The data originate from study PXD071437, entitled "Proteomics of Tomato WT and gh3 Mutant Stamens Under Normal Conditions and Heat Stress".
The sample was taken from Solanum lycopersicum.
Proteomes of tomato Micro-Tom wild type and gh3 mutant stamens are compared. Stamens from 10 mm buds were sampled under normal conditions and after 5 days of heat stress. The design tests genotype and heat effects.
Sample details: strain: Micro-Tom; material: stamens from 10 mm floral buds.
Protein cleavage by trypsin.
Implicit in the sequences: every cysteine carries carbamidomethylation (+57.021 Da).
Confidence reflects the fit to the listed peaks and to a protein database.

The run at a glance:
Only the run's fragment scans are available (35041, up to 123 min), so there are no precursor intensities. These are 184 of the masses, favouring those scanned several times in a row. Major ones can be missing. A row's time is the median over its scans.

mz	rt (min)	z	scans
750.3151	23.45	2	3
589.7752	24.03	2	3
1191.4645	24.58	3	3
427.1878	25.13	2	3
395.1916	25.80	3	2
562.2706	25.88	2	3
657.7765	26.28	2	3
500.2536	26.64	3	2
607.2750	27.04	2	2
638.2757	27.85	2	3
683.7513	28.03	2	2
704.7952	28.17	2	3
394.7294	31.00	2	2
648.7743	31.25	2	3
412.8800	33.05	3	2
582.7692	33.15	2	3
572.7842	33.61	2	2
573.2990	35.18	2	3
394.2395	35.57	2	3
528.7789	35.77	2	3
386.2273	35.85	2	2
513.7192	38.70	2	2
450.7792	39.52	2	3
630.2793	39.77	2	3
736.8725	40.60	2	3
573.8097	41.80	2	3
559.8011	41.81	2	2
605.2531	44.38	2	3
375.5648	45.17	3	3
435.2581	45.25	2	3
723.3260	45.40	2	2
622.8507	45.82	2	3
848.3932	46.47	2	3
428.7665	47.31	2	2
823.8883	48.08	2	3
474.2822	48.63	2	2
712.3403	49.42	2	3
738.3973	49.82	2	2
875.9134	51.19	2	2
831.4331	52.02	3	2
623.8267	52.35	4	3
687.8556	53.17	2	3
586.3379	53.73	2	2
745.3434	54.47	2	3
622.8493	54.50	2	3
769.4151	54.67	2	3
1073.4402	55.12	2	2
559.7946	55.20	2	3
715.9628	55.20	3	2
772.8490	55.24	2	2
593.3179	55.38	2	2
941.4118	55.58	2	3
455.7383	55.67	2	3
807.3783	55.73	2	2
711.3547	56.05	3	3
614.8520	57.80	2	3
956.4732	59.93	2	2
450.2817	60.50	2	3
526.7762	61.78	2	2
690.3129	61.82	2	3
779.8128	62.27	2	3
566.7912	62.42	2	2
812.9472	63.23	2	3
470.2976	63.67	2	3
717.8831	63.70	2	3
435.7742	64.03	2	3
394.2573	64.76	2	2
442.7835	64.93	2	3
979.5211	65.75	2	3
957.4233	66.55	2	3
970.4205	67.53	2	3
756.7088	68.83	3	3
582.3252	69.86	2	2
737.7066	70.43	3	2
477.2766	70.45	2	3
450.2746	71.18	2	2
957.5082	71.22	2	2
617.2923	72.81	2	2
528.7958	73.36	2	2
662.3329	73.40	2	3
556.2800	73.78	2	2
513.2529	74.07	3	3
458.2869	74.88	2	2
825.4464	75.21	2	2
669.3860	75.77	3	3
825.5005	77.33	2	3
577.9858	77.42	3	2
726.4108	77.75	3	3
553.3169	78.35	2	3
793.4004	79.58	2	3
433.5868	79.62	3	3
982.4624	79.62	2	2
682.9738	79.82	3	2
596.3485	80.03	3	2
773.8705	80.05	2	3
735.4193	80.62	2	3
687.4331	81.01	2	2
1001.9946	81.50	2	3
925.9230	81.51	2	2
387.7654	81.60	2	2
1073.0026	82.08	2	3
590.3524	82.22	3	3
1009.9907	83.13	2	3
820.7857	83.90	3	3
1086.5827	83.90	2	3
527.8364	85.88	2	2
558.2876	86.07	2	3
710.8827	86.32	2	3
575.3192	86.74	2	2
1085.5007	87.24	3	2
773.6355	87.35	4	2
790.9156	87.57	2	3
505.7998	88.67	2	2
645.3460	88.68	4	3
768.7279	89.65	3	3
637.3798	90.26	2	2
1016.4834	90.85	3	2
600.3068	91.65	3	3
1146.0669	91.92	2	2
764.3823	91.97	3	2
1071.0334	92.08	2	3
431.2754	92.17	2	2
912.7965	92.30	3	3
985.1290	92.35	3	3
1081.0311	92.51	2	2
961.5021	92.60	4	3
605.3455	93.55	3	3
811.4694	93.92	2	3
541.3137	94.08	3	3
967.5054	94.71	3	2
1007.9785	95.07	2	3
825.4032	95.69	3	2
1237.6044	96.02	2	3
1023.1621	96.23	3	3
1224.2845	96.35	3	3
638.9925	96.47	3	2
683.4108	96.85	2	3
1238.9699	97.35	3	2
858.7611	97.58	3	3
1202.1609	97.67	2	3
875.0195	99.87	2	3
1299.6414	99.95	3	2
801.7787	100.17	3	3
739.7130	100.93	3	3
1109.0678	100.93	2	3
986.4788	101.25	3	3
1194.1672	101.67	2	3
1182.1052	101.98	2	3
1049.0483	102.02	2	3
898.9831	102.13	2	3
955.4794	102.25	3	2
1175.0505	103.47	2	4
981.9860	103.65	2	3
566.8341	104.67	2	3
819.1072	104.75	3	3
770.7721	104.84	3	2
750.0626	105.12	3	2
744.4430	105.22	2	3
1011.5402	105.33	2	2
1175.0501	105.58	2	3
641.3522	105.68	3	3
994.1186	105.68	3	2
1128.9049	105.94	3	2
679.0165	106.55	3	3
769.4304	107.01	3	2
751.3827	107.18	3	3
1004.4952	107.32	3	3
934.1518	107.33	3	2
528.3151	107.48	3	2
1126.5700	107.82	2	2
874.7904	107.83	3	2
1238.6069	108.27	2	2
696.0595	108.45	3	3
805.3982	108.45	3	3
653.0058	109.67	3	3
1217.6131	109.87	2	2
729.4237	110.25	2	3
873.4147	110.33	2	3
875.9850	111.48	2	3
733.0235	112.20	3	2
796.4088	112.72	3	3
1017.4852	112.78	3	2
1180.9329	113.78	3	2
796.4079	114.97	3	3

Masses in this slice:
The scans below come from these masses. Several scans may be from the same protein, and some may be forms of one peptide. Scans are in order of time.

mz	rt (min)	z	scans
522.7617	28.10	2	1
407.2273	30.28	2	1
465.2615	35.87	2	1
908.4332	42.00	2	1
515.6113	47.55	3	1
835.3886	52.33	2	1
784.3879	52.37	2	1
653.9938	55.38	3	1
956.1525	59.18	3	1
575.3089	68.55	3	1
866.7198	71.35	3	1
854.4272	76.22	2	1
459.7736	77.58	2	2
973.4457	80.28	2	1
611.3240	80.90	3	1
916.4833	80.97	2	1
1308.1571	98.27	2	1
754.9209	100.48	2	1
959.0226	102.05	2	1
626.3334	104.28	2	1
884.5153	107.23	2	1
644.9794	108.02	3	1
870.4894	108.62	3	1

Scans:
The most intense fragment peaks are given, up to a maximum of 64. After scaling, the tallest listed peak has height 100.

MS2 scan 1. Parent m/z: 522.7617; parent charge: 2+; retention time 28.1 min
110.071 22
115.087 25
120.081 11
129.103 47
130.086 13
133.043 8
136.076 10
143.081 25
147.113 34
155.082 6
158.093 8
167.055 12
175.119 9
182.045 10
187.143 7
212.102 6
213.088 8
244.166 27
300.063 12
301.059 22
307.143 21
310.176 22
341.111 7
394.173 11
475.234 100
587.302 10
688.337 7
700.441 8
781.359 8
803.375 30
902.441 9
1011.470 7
What each peak is: 115.087 -> a2; 129.103 -> y1-H2O; 130.086 -> y1-NH3; 133.043 -> Imm-C(cam); 143.081 -> b2; 147.113 -> y1; 307.143 -> y2; 475.234 -> y4; 688.337 -> y6; 803.375 -> y7; 902.441 -> y8
ID: AAVDNVPACK
Match confidence: firm, 99%
Competing matches: none found
From: Peroxidase (LOC101247048, A0A3Q7HSD3)

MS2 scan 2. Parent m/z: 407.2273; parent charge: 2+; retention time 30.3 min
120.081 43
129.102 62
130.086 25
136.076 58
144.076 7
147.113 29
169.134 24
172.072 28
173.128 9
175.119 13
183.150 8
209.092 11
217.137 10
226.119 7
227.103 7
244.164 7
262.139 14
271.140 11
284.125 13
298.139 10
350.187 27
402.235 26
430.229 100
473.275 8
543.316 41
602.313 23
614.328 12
What each peak is: 129.102 -> y1-H2O; 130.086 -> y1-NH3; 144.076 -> a2; 147.113 -> y1; 172.072 -> b2; 262.139 -> y2; 271.140 -> b3; 284.125 -> int(PAD); 430.229 -> y4; 543.316 -> y5
ID: NGVIPADK
Match confidence: firm, 99%
Competing matches: none found
From: Aconitase/3-isopropylmalate dehydratase large subunit alpha/beta/alpha domain-containing protein (A0A3Q7FF30)

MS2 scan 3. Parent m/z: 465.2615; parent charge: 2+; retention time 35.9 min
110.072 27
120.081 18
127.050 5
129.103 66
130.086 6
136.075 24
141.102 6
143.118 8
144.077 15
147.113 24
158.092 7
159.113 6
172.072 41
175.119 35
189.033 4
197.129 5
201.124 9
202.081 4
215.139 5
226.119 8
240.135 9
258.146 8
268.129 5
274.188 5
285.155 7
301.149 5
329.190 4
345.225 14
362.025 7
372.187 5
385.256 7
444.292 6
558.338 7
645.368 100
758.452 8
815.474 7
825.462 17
What each peak is: 144.077 -> a2; 158.092 -> y1-NH3; 172.072 -> b2; 175.119 -> y1; 197.129 -> int(LT-H2O); 215.139 -> int(LT); 268.129 -> b3-NH3; 285.155 -> b3; 645.368 -> y5; 758.452 -> y6; 815.474 -> y7
ID: NGLTQLQR
Match confidence: fair, 75%
Competing matches: none found
From: Peptide transporter (LOC101260946, A0A3Q7HXF8), if the peptide is right

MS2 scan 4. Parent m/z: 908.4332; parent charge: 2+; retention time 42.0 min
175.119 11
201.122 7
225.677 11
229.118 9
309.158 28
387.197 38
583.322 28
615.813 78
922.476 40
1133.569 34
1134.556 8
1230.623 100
What each peak is: 175.119 -> y1; 201.122 -> a2; 229.118 -> b2; 309.158 -> int(PPN); 387.197 -> y3; 583.322 -> y5; 615.813 -> y11++; 922.476 -> y8; 1133.569 -> y10; 1230.623 -> y11
ID: DINDQPPNPNQPVPDR
Match confidence: good, 90%
Competing matches: none found
From: Peroxisomal membrane protein PEX14 (A0A3Q7H133)

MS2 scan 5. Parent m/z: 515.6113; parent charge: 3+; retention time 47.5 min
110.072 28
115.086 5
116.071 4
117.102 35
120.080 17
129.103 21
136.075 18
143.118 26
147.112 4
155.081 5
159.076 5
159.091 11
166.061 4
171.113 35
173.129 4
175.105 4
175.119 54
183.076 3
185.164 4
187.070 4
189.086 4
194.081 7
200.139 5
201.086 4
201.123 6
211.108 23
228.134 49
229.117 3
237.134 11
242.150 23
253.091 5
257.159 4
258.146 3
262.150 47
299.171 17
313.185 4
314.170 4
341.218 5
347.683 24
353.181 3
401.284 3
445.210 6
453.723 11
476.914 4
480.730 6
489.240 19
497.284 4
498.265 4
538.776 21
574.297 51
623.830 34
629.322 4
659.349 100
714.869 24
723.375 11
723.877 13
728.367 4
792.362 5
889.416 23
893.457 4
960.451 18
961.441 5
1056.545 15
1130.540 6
What each peak is: 120.080 -> Imm-F; 143.118 -> int(AV-CO); 171.113 -> int(AV); 175.119 -> y1; 200.139 -> a2; 211.108 -> b2-NH3; 228.134 -> b2; 242.150 -> int(AVA); 262.150 -> y2; 299.171 -> b3; 341.218 -> int(AVAV); 347.683 -> y5++; 445.210 -> y7-NH3++; 453.723 -> y7++; 480.730 -> y8-NH3++; 489.240 -> y8++; 538.776 -> y9++; 574.297 -> y10++; 623.830 -> y11++; 659.349 -> y12++; 714.869 -> y13-NH3++; 723.375 -> y13++; 723.877 -> y13++ isotope; 792.362 -> y6-NH3; 889.416 -> y7-NH3; 960.451 -> y8-NH3; 1130.540 -> y10-NH3
ID: VQAVAVAPDRFESR
Match confidence: firm, 99%
Competing matches: none found
From: Uncharacterized protein (LOC101254260, A0A3Q7ITY0)

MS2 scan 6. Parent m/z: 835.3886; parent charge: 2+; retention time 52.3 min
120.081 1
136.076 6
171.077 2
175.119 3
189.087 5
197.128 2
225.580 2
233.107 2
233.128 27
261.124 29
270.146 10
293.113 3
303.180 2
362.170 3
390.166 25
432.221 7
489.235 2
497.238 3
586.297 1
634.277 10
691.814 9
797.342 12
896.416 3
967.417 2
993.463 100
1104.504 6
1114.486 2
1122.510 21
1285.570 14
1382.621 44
What each peak is: 136.076 -> Imm-Y; 171.077 -> b2-H2O; 175.119 -> y1; 189.087 -> b2; 197.128 -> int(VP); 233.128 -> int(PY-CO); 261.124 -> int(PY); 270.146 -> b3-H2O; 293.113 -> int(YE); 303.180 -> y3; 390.166 -> y7-H2O++; 432.221 -> y4; 489.235 -> int(VPYE); 497.238 -> y9++; 634.277 -> y6; 691.814 -> y12++; 797.342 -> y7; 896.416 -> y8; 993.463 -> y9; 1104.504 -> y10-H2O; 1122.510 -> y10; 1285.570 -> y11; 1382.621 -> y12
ID: TSVPYEPVYSDEGAR
Match confidence: firm, 99%
Competing matches: none found
From: Aconitase/3-isopropylmalate dehydratase large subunit alpha/beta/alpha domain-containing protein (A0A3Q7FF30)

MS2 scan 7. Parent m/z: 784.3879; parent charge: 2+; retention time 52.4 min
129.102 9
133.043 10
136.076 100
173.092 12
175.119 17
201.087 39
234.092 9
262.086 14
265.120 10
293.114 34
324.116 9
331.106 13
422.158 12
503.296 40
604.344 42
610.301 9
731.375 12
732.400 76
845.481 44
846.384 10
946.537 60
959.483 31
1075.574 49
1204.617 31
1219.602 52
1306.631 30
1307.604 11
What each peak is: 136.076 -> Imm-Y; 173.092 -> a2; 175.119 -> y1; 201.087 -> b2; 265.120 -> int(YE-CO); 293.114 -> int(YE); 422.158 -> int(YEE); 503.296 -> y5; 604.344 -> y6; 732.400 -> y7; 845.481 -> y8; 946.537 -> y9; 1075.574 -> y10; 1204.617 -> y11
ID: EAYEETLQTGSALR
Match confidence: good, 90%
Competing matches: none found
From: Long-chain-fatty-acid--CoA ligase (LOC101262955, A0A3Q7F0U3)

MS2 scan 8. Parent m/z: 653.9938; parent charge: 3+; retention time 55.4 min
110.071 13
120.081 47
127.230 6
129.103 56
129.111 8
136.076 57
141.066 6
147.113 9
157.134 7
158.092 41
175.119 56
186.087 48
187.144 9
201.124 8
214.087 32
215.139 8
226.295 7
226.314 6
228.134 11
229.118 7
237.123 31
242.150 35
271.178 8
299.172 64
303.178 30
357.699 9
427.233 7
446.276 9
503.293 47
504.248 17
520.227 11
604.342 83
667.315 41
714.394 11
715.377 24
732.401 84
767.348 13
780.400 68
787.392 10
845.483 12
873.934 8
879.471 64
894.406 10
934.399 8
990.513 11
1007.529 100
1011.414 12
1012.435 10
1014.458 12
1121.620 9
Relative to scan 7, the neutral mass is about 392.20 Da heavier. The peaks in common include scan 7's y1, y5, y6, y7 and y8.
What each peak is: 136.076 -> Imm-Y; 158.092 -> y1-NH3; 175.119 -> y1; 237.123 -> a2; 271.178 -> y2-NH3; 357.699 -> y7-H2O++; 446.276 -> y4; 503.293 -> y5; 504.248 -> b4-H2O; 604.342 -> y6; 714.394 -> y7-H2O; 715.377 -> y7-NH3; 732.401 -> y7; 845.483 -> y8; 1014.458 -> b8
ID: TYKEAYEETLQTGSALR
Match confidence: good, 90%
Competing matches: none found
From: Long-chain-fatty-acid--CoA ligase (LOC101262955, A0A3Q7F0U3)
Probable second peptide in the scan: NAIQVIYSQGGR, charge 2, m/z 653.35; its peaks: 186.087 -> b2; 299.172 -> b3; 427.233 -> b4; 667.315 -> y6; 780.400 -> y7; 879.471 -> y8; 1007.529 -> y9

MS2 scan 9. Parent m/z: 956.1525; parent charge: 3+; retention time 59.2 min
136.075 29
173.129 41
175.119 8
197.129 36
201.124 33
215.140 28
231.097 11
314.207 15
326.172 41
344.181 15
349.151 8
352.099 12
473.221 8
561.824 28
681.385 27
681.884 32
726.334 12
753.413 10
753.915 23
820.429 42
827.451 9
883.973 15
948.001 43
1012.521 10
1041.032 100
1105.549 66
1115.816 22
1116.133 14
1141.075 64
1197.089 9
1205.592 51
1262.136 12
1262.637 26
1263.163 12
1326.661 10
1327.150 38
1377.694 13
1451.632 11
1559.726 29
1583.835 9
What each peak is: 175.119 -> y1; 197.129 -> b2-H2O; 215.140 -> b2; 231.097 -> int(TE); 326.172 -> b3-H2O; 344.181 -> b3; 561.824 -> y9++; 681.385 -> y12++; 681.884 -> y12++ isotope; 753.413 -> y14++; 883.973 -> y16++; 948.001 -> y17++; 1012.521 -> y18++; 1041.032 -> y19++; 1105.549 -> y20++; 1141.075 -> y21++; 1197.089 -> y22-NH3++; 1205.592 -> y22++; 1262.136 -> y23++; 1262.637 -> y23++ isotope; 1326.661 -> y24++
ID: ITEIEAEGEQNFGSPAAPVQERPIQR
Match confidence: firm, 99%
Competing matches: none found
From: Peroxisomal membrane protein PEX14 (A0A3Q7H133)

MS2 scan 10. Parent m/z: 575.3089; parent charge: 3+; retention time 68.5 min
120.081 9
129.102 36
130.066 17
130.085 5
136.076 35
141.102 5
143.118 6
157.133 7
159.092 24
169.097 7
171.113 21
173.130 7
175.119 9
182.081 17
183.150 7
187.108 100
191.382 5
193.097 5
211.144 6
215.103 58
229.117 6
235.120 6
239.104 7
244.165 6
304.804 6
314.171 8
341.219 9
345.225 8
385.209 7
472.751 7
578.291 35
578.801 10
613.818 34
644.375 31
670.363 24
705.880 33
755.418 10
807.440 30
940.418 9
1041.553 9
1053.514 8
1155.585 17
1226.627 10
What each peak is: 136.076 -> Imm-Y; 143.118 -> int(VA-CO); 171.113 -> int(VA); 175.119 -> y1; 187.108 -> a2; 215.103 -> b2; 229.117 -> int(VE); 235.120 -> int(PH); 314.171 -> b3; 345.225 -> y3; 385.209 -> b4; 472.751 -> y8++; 613.818 -> y12++; 644.375 -> y6; 670.363 -> y13++; 705.880 -> y14++; 755.418 -> y15++; 807.440 -> y7; 1041.553 -> y9; 1155.585 -> y11; 1226.627 -> y12
ID: DVVALAGGPHYAVELGR
Match confidence: firm, 99%
Competing matches: none found
From: Peroxidase (LOC101247048, A0A3Q7HSD3)

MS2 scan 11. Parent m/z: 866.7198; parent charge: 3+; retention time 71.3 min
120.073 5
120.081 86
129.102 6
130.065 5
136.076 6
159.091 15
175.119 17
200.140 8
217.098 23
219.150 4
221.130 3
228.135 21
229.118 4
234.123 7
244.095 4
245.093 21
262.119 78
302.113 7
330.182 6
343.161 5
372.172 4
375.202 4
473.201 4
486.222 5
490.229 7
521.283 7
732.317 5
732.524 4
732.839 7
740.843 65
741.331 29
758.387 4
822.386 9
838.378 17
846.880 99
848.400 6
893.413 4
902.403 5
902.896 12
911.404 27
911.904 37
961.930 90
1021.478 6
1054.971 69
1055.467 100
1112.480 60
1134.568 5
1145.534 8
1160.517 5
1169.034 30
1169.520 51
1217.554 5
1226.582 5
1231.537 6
What each peak is: 120.081 -> Imm-F; 159.091 -> Imm-W; 175.119 -> y1; 200.140 -> int(NL-CO); 228.135 -> int(NL); 229.118 -> int(LD); 234.123 -> a2; 244.095 -> int(DQ); 245.093 -> b2-NH3; 262.119 -> b2; 302.113 -> int(DW); 343.161 -> int(NLD); 375.202 -> b3; 473.201 -> b4-NH3; 490.229 -> b4; 521.283 -> y4; 740.843 -> y12++; 846.880 -> y14++; 893.413 -> y7; 902.403 -> y15-H2O++; 902.896 -> y15-NH3++; 911.404 -> y15++; 911.904 -> y15++ isotope; 961.930 -> y16++; 1054.971 -> y17++; 1055.467 -> y17++ isotope; 1112.480 -> y18++; 1160.517 -> y19-NH3++
ID: FNLDWTEPDQSSERENEAFQR
Match confidence: firm, 99%
Competing matches: none found
From: Uncharacterized protein (LOC101254260, A0A3Q7ITY0)

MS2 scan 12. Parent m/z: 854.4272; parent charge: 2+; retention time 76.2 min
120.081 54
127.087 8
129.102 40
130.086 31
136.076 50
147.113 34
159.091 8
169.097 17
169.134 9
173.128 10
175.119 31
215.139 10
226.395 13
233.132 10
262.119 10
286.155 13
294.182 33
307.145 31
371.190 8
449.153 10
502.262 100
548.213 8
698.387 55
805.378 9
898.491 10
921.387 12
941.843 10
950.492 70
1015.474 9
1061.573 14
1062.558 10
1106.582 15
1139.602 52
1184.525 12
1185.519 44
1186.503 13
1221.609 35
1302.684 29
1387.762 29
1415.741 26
What each peak is: 129.102 -> y1-H2O; 130.086 -> y1-NH3; 136.076 -> Imm-Y; 147.113 -> y1; 159.091 -> Imm-W; 286.155 -> b2; 294.182 -> int(PVP); 502.262 -> y6; 548.213 -> b4; 698.387 -> y8; 898.491 -> y10; 1061.573 -> y11
ID: VWM(+15.99)DVYSLPVPGSGGK
Match confidence: good, 90%
Competing matches: none found
From: Aconitase/3-isopropylmalate dehydratase large subunit alpha/beta/alpha domain-containing protein (A0A3Q7FF30)

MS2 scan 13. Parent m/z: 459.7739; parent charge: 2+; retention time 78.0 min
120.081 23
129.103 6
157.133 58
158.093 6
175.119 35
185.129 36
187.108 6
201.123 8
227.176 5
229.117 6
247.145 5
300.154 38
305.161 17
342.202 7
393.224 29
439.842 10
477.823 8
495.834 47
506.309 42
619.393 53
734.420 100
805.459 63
What each peak is: 120.081 -> Imm-F; 157.133 -> a2; 158.093 -> y1-NH3; 175.119 -> y1; 185.129 -> b2; 201.123 -> int(DL-CO); 227.176 -> int(LL); 229.117 -> int(DL); 300.154 -> b3; 305.161 -> y2-NH3; 342.202 -> int(DLL); 393.224 -> y3; 506.309 -> y4; 619.393 -> y5; 734.420 -> y6; 805.459 -> y7
ID: LADLLAFR
Match confidence: firm, 99%
Competing matches: none found
From: Long-chain-fatty-acid--CoA ligase (LOC101262955, A0A3Q7F0U3)

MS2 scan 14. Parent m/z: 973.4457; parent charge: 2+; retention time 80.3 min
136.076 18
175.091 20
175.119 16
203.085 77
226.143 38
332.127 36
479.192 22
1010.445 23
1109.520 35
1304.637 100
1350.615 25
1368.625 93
What each peak is: 175.091 -> a2; 175.119 -> y1; 203.085 -> b2; 332.127 -> b3; 479.192 -> b4; 1010.445 -> y8; 1109.520 -> y9; 1304.637 -> y12-CH4SO; 1350.615 -> y12-H2O; 1368.625 -> y12
ID: AMEFVGTTVESLTM(+15.99)EER
Match confidence: good, 90%
Competing matches: none found
From: Aconitase/3-isopropylmalate dehydratase large subunit alpha/beta/alpha domain-containing protein (A0A3Q7FF30)

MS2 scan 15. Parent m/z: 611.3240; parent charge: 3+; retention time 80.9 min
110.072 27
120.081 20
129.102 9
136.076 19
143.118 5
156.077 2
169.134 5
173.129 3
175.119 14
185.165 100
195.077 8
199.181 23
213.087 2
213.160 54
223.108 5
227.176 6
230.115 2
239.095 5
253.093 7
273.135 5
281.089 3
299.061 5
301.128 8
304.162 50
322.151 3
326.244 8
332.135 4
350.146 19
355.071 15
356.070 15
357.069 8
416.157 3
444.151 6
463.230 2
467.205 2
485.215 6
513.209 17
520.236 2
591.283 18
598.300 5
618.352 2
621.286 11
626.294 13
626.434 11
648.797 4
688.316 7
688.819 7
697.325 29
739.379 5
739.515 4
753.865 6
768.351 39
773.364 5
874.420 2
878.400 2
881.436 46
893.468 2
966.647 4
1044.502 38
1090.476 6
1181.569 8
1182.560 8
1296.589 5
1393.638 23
What each peak is: 110.072 -> Imm-H; 120.081 -> Imm-F; 136.076 -> Imm-Y; 175.119 -> y1; 185.165 -> a2; 199.181 -> int(II-CO); 213.087 -> int(PD); 213.160 -> b2; 227.176 -> int(II); 253.093 -> int(DH); 273.135 -> int(HY-CO); 301.128 -> int(HY); 304.162 -> y2; 326.244 -> b3; 350.146 -> int(PDH); 416.157 -> int(DHY); 463.230 -> int(IPDH); 513.209 -> int(PDHY); 520.236 -> y4; 591.283 -> y9++; 621.286 -> y5; 626.294 -> int(PDHYI); 648.797 -> y10++; 688.316 -> y11-H2O++; 688.819 -> y11-H2O++ isotope; 697.325 -> y11++; 753.865 -> y12++; 768.351 -> y6; 773.364 -> int(PDHYIF); 881.436 -> y7; 1044.502 -> y8; 1181.569 -> y9; 1296.589 -> y10; 1393.638 -> y11
ID: LVIIPDHYIFTTDER
Match confidence: firm, 99%
Competing matches: none found
From: Aconitase/3-isopropylmalate dehydratase large subunit alpha/beta/alpha domain-containing protein (A0A3Q7FF30)

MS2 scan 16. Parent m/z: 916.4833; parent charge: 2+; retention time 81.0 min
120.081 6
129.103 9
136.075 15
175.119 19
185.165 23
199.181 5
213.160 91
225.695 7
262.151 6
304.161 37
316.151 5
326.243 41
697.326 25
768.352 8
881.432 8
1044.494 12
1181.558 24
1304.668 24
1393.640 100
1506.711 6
The same neutral mass as scan 15, in a different charge state and at about the same time. Recurring here: scan 15's y1, y2, y6, y7, y8, y9, y11 and y11++.
What each peak is: 120.081 -> Imm-F; 136.075 -> Imm-Y; 175.119 -> y1; 185.165 -> a2; 213.160 -> b2; 304.161 -> y2; 326.243 -> b3; 697.326 -> y11++; 768.352 -> y6; 881.432 -> y7; 1044.494 -> y8; 1181.558 -> y9; 1393.640 -> y11; 1506.711 -> y12
ID: LVIIPDHYIFTTDER
Match confidence: firm, 99%
Competing matches: none found
From: Aconitase/3-isopropylmalate dehydratase large subunit alpha/beta/alpha domain-containing protein (A0A3Q7FF30)

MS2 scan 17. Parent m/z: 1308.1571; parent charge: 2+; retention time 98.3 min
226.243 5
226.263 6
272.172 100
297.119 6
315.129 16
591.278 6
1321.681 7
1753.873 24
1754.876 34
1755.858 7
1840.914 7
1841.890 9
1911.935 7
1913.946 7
What each peak is: 272.172 -> y2; 297.119 -> b3-H2O; 315.129 -> b3; 591.278 -> b5; 1321.681 -> y13; 1753.873 -> y17; 1754.876 -> y17 isotope; 1840.914 -> y18; 1911.935 -> y19
ID: EGQIYLASPYTAAASALTGYVTDPR
Match confidence: good, 90%
Competing matches: none found
From: Aconitase/3-isopropylmalate dehydratase large subunit alpha/beta/alpha domain-containing protein (A0A3Q7FF30)

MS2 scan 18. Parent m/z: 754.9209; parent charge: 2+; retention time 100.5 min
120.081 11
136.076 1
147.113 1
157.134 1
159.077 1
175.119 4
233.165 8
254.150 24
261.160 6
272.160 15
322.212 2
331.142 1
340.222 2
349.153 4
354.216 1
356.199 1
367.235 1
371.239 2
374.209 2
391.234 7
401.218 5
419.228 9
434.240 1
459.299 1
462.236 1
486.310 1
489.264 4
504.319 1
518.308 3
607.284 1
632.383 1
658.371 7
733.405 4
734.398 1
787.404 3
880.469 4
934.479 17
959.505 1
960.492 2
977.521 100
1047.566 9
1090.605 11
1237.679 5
What each peak is: 120.081 -> Imm-F; 159.077 -> b2; 175.119 -> y1; 233.165 -> int(LF-CO); 254.150 -> b3-H2O; 261.160 -> int(LF); 272.160 -> b3; 354.216 -> y3-NH3; 371.239 -> y3; 391.234 -> a4; 401.218 -> b4-H2O; 419.228 -> b4; 489.264 -> y8++; 518.308 -> y4; 607.284 -> int(PFSQF); 733.405 -> y6; 880.469 -> y7; 959.505 -> y8-H2O; 960.492 -> y8-NH3; 977.521 -> y8; 1090.605 -> y9; 1237.679 -> y10
ID: GTLFIPFSQFPVR
Match confidence: good, 90%
Competing matches: none found
From: Fatty acid hydroxylase domain-containing protein (A0A3Q7EJF1)

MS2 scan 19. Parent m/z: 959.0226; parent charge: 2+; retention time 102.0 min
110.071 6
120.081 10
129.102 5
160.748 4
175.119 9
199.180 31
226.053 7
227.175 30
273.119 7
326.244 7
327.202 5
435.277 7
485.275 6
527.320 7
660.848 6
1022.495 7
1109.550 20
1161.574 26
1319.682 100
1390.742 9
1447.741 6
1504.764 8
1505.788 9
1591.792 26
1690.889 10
What each peak is: 120.081 -> Imm-F; 175.119 -> y1; 199.180 -> a2; 227.175 -> b2; 273.119 -> int(SGGA); 326.244 -> b3; 435.277 -> y3; 527.320 -> b6; 1109.550 -> y9; 1319.682 -> y11; 1390.742 -> y12; 1447.741 -> y13; 1504.764 -> y14; 1591.792 -> y15; 1690.889 -> y16
ID: LIVSGGAPLSTEVEEFLR
Match confidence: firm, 99%
Competing matches: none found
From: Long-chain-fatty-acid--CoA ligase (LOC101262955, A0A3Q7F0U3)

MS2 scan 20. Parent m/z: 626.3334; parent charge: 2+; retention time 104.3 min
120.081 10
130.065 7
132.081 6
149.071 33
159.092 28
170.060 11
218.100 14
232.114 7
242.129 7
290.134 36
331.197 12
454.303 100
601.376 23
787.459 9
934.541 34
What each peak is: 120.081 -> Imm-F; 159.092 -> Imm-W; 290.134 -> a2; 454.303 -> y4; 601.376 -> y5; 787.459 -> y7; 934.541 -> y8
ID: WMFSVFPPLK
Match confidence: good, 90%
Competing matches: none found
From: Fatty acid hydroxylase domain-containing protein (A0A3Q7EJF1)

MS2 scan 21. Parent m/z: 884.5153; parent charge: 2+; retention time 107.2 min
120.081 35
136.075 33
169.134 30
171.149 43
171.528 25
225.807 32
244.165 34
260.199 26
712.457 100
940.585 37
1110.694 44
What each peak is: 171.149 -> a2; 244.165 -> y2; 940.585 -> y9; 1110.694 -> y11
ID: VVDGSSLAVAVVLNSIPK
Match confidence: tentative, 60%
Competing matches: none found
From: Fatty acid hydroxylase domain-containing protein (A0A3Q7EJF1), if the peptide is right

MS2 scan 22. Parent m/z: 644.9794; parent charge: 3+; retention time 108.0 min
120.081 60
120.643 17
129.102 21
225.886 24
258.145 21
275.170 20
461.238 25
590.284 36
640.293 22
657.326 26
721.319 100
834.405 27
What each peak is: 129.102 -> y1-H2O; 258.145 -> y2-NH3; 275.170 -> y2; 461.238 -> y4; 590.284 -> y5; 640.293 -> b6-NH3; 657.326 -> b6; 721.319 -> y6; 834.405 -> y7
ID: DSINNLIEEAIMEADQK
Match confidence: good, 90%
Competing matches: none found
From: a variant or close relative of Fatty acid hydroxylase domain-containing protein (A0A3Q7EJF1)

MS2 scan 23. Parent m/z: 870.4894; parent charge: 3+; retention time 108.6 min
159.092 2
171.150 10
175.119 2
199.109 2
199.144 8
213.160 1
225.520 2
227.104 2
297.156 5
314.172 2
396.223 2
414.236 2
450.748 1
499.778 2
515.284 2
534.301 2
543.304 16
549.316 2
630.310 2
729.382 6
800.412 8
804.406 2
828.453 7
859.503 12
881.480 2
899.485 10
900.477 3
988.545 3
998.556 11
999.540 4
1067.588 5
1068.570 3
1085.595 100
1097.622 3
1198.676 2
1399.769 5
What each peak is: 171.150 -> a2; 175.119 -> y1; 199.109 -> int(PE-CO); 199.144 -> b2; 213.160 -> int(VL); 227.104 -> int(PE); 314.172 -> b3; 414.236 -> int(VLNS); 534.301 -> y10-H2O++; 543.304 -> y10++; 729.382 -> b8; 828.453 -> b9; 859.503 -> y8; 881.480 -> b10-H2O; 899.485 -> b10; 988.545 -> y9; 998.556 -> b11; 1067.588 -> y10-H2O; 1068.570 -> y10-NH3; 1085.595 -> y10; 1097.622 -> b12; 1198.676 -> y11; 1399.769 -> y13
ID: VVDGSSLAVAVVLNSIPEGTSQVVLR
Match confidence: firm, 99%
Competing matches: none found
From: Fatty acid hydroxylase domain-containing protein (A0A3Q7EJF1)

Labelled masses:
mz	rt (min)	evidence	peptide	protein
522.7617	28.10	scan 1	AAVDNVPACK	Peroxidase (A0A3Q7HSD3)
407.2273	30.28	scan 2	NGVIPADK	Aconitase/3-isopropylmalate dehydratase large subunit alpha/beta/alpha domain-containing protein (A0A3Q7FF30)
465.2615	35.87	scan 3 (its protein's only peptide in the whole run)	NGLTQLQR (uncertain)	Peptide transporter (A0A3Q7HXF8), if the peptide is right (rests on one peptide)
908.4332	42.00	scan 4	DINDQPPNPNQPVPDR	Peroxisomal membrane protein PEX14 (A0A3Q7H133)
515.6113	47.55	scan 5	VQAVAVAPDRFESR	Uncharacterized protein (A0A3Q7ITY0)
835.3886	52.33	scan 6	TSVPYEPVYSDEGAR	Aconitase/3-isopropylmalate dehydratase large subunit alpha/beta/alpha domain-containing protein (A0A3Q7FF30)
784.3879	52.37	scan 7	EAYEETLQTGSALR	Long-chain-fatty-acid--CoA ligase (A0A3Q7F0U3)
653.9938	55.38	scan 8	TYKEAYEETLQTGSALR	Long-chain-fatty-acid--CoA ligase (A0A3Q7F0U3)
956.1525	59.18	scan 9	ITEIEAEGEQNFGSPAAPVQERPIQR	Peroxisomal membrane protein PEX14 (A0A3Q7H133)
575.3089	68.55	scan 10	DVVALAGGPHYAVELGR	Peroxidase (A0A3Q7HSD3)
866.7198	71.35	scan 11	FNLDWTEPDQSSERENEAFQR	Uncharacterized protein (A0A3Q7ITY0)
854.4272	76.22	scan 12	VWM(+15.99)DVYSLPVPGSGGK	Aconitase/3-isopropylmalate dehydratase large subunit alpha/beta/alpha domain-containing protein (A0A3Q7FF30)
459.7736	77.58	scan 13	LADLLAFR	Long-chain-fatty-acid--CoA ligase (A0A3Q7F0U3)
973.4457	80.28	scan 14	AMEFVGTTVESLTM(+15.99)EER	Aconitase/3-isopropylmalate dehydratase large subunit alpha/beta/alpha domain-containing protein (A0A3Q7FF30)
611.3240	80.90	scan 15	LVIIPDHYIFTTDER	Aconitase/3-isopropylmalate dehydratase large subunit alpha/beta/alpha domain-containing protein (A0A3Q7FF30)
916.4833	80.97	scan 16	LVIIPDHYIFTTDER	Aconitase/3-isopropylmalate dehydratase large subunit alpha/beta/alpha domain-containing protein (A0A3Q7FF30)
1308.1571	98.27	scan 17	EGQIYLASPYTAAASALTGYVTDPR	Aconitase/3-isopropylmalate dehydratase large subunit alpha/beta/alpha domain-containing protein (A0A3Q7FF30)
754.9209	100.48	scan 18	GTLFIPFSQFPVR	Fatty acid hydroxylase domain-containing protein (A0A3Q7EJF1)
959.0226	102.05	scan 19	LIVSGGAPLSTEVEEFLR	Long-chain-fatty-acid--CoA ligase (A0A3Q7F0U3)
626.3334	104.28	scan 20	WMFSVFPPLK	Fatty acid hydroxylase domain-containing protein (A0A3Q7EJF1)
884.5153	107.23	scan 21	VVDGSSLAVAVVLNSIPK (uncertain)	Fatty acid hydroxylase domain-containing protein (A0A3Q7EJF1), if the peptide is right
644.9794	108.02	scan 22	DSINNLIEEAIMEADQK	a variant or close relative of Fatty acid hydroxylase domain-containing protein (A0A3Q7EJF1)
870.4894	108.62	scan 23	VVDGSSLAVAVVLNSIPEGTSQVVLR	Fatty acid hydroxylase domain-containing protein (A0A3Q7EJF1)

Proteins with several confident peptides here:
- Scans 1 and 10: 2 peptides of Peroxidase (LOC101247048, A0A3Q7HSD3). These scans cover residues 115-124 and 139-155 of its 336 residues.
- Scans 2, 6, 12, 14, 15, 16 and 17: 6 peptides of Aconitase/3-isopropylmalate dehydratase large subunit alpha/beta/alpha domain-containing protein (A0A3Q7FF30). These scans cover residues 101-115, 246-262, 276-283, 293-307, 386-401 and 471-495 of its 499 residues.
- Scans 4 and 9: 2 peptides of Peroxisomal membrane protein PEX14 (A0A3Q7H133). These scans cover residues 530-545 and 599-624 of its 708 residues.
- Scans 5 and 11: 2 peptides of Uncharacterized protein (LOC101254260, A0A3Q7ITY0). These scans cover residues 206-226 and 310-323 of its 375 residues.
- Scans 7, 8, 13 and 19: 4 peptides of Long-chain-fatty-acid--CoA ligase (LOC101262955, A0A3Q7F0U3). These scans cover residues 80-96, 370-377 and 389-406 of its 663 residues.
- Scans 18, 20, 22 and 23: 4 peptides of Fatty acid hydroxylase domain-containing protein (A0A3Q7EJF1) or of its close relatives. Scan 21 may belong here too.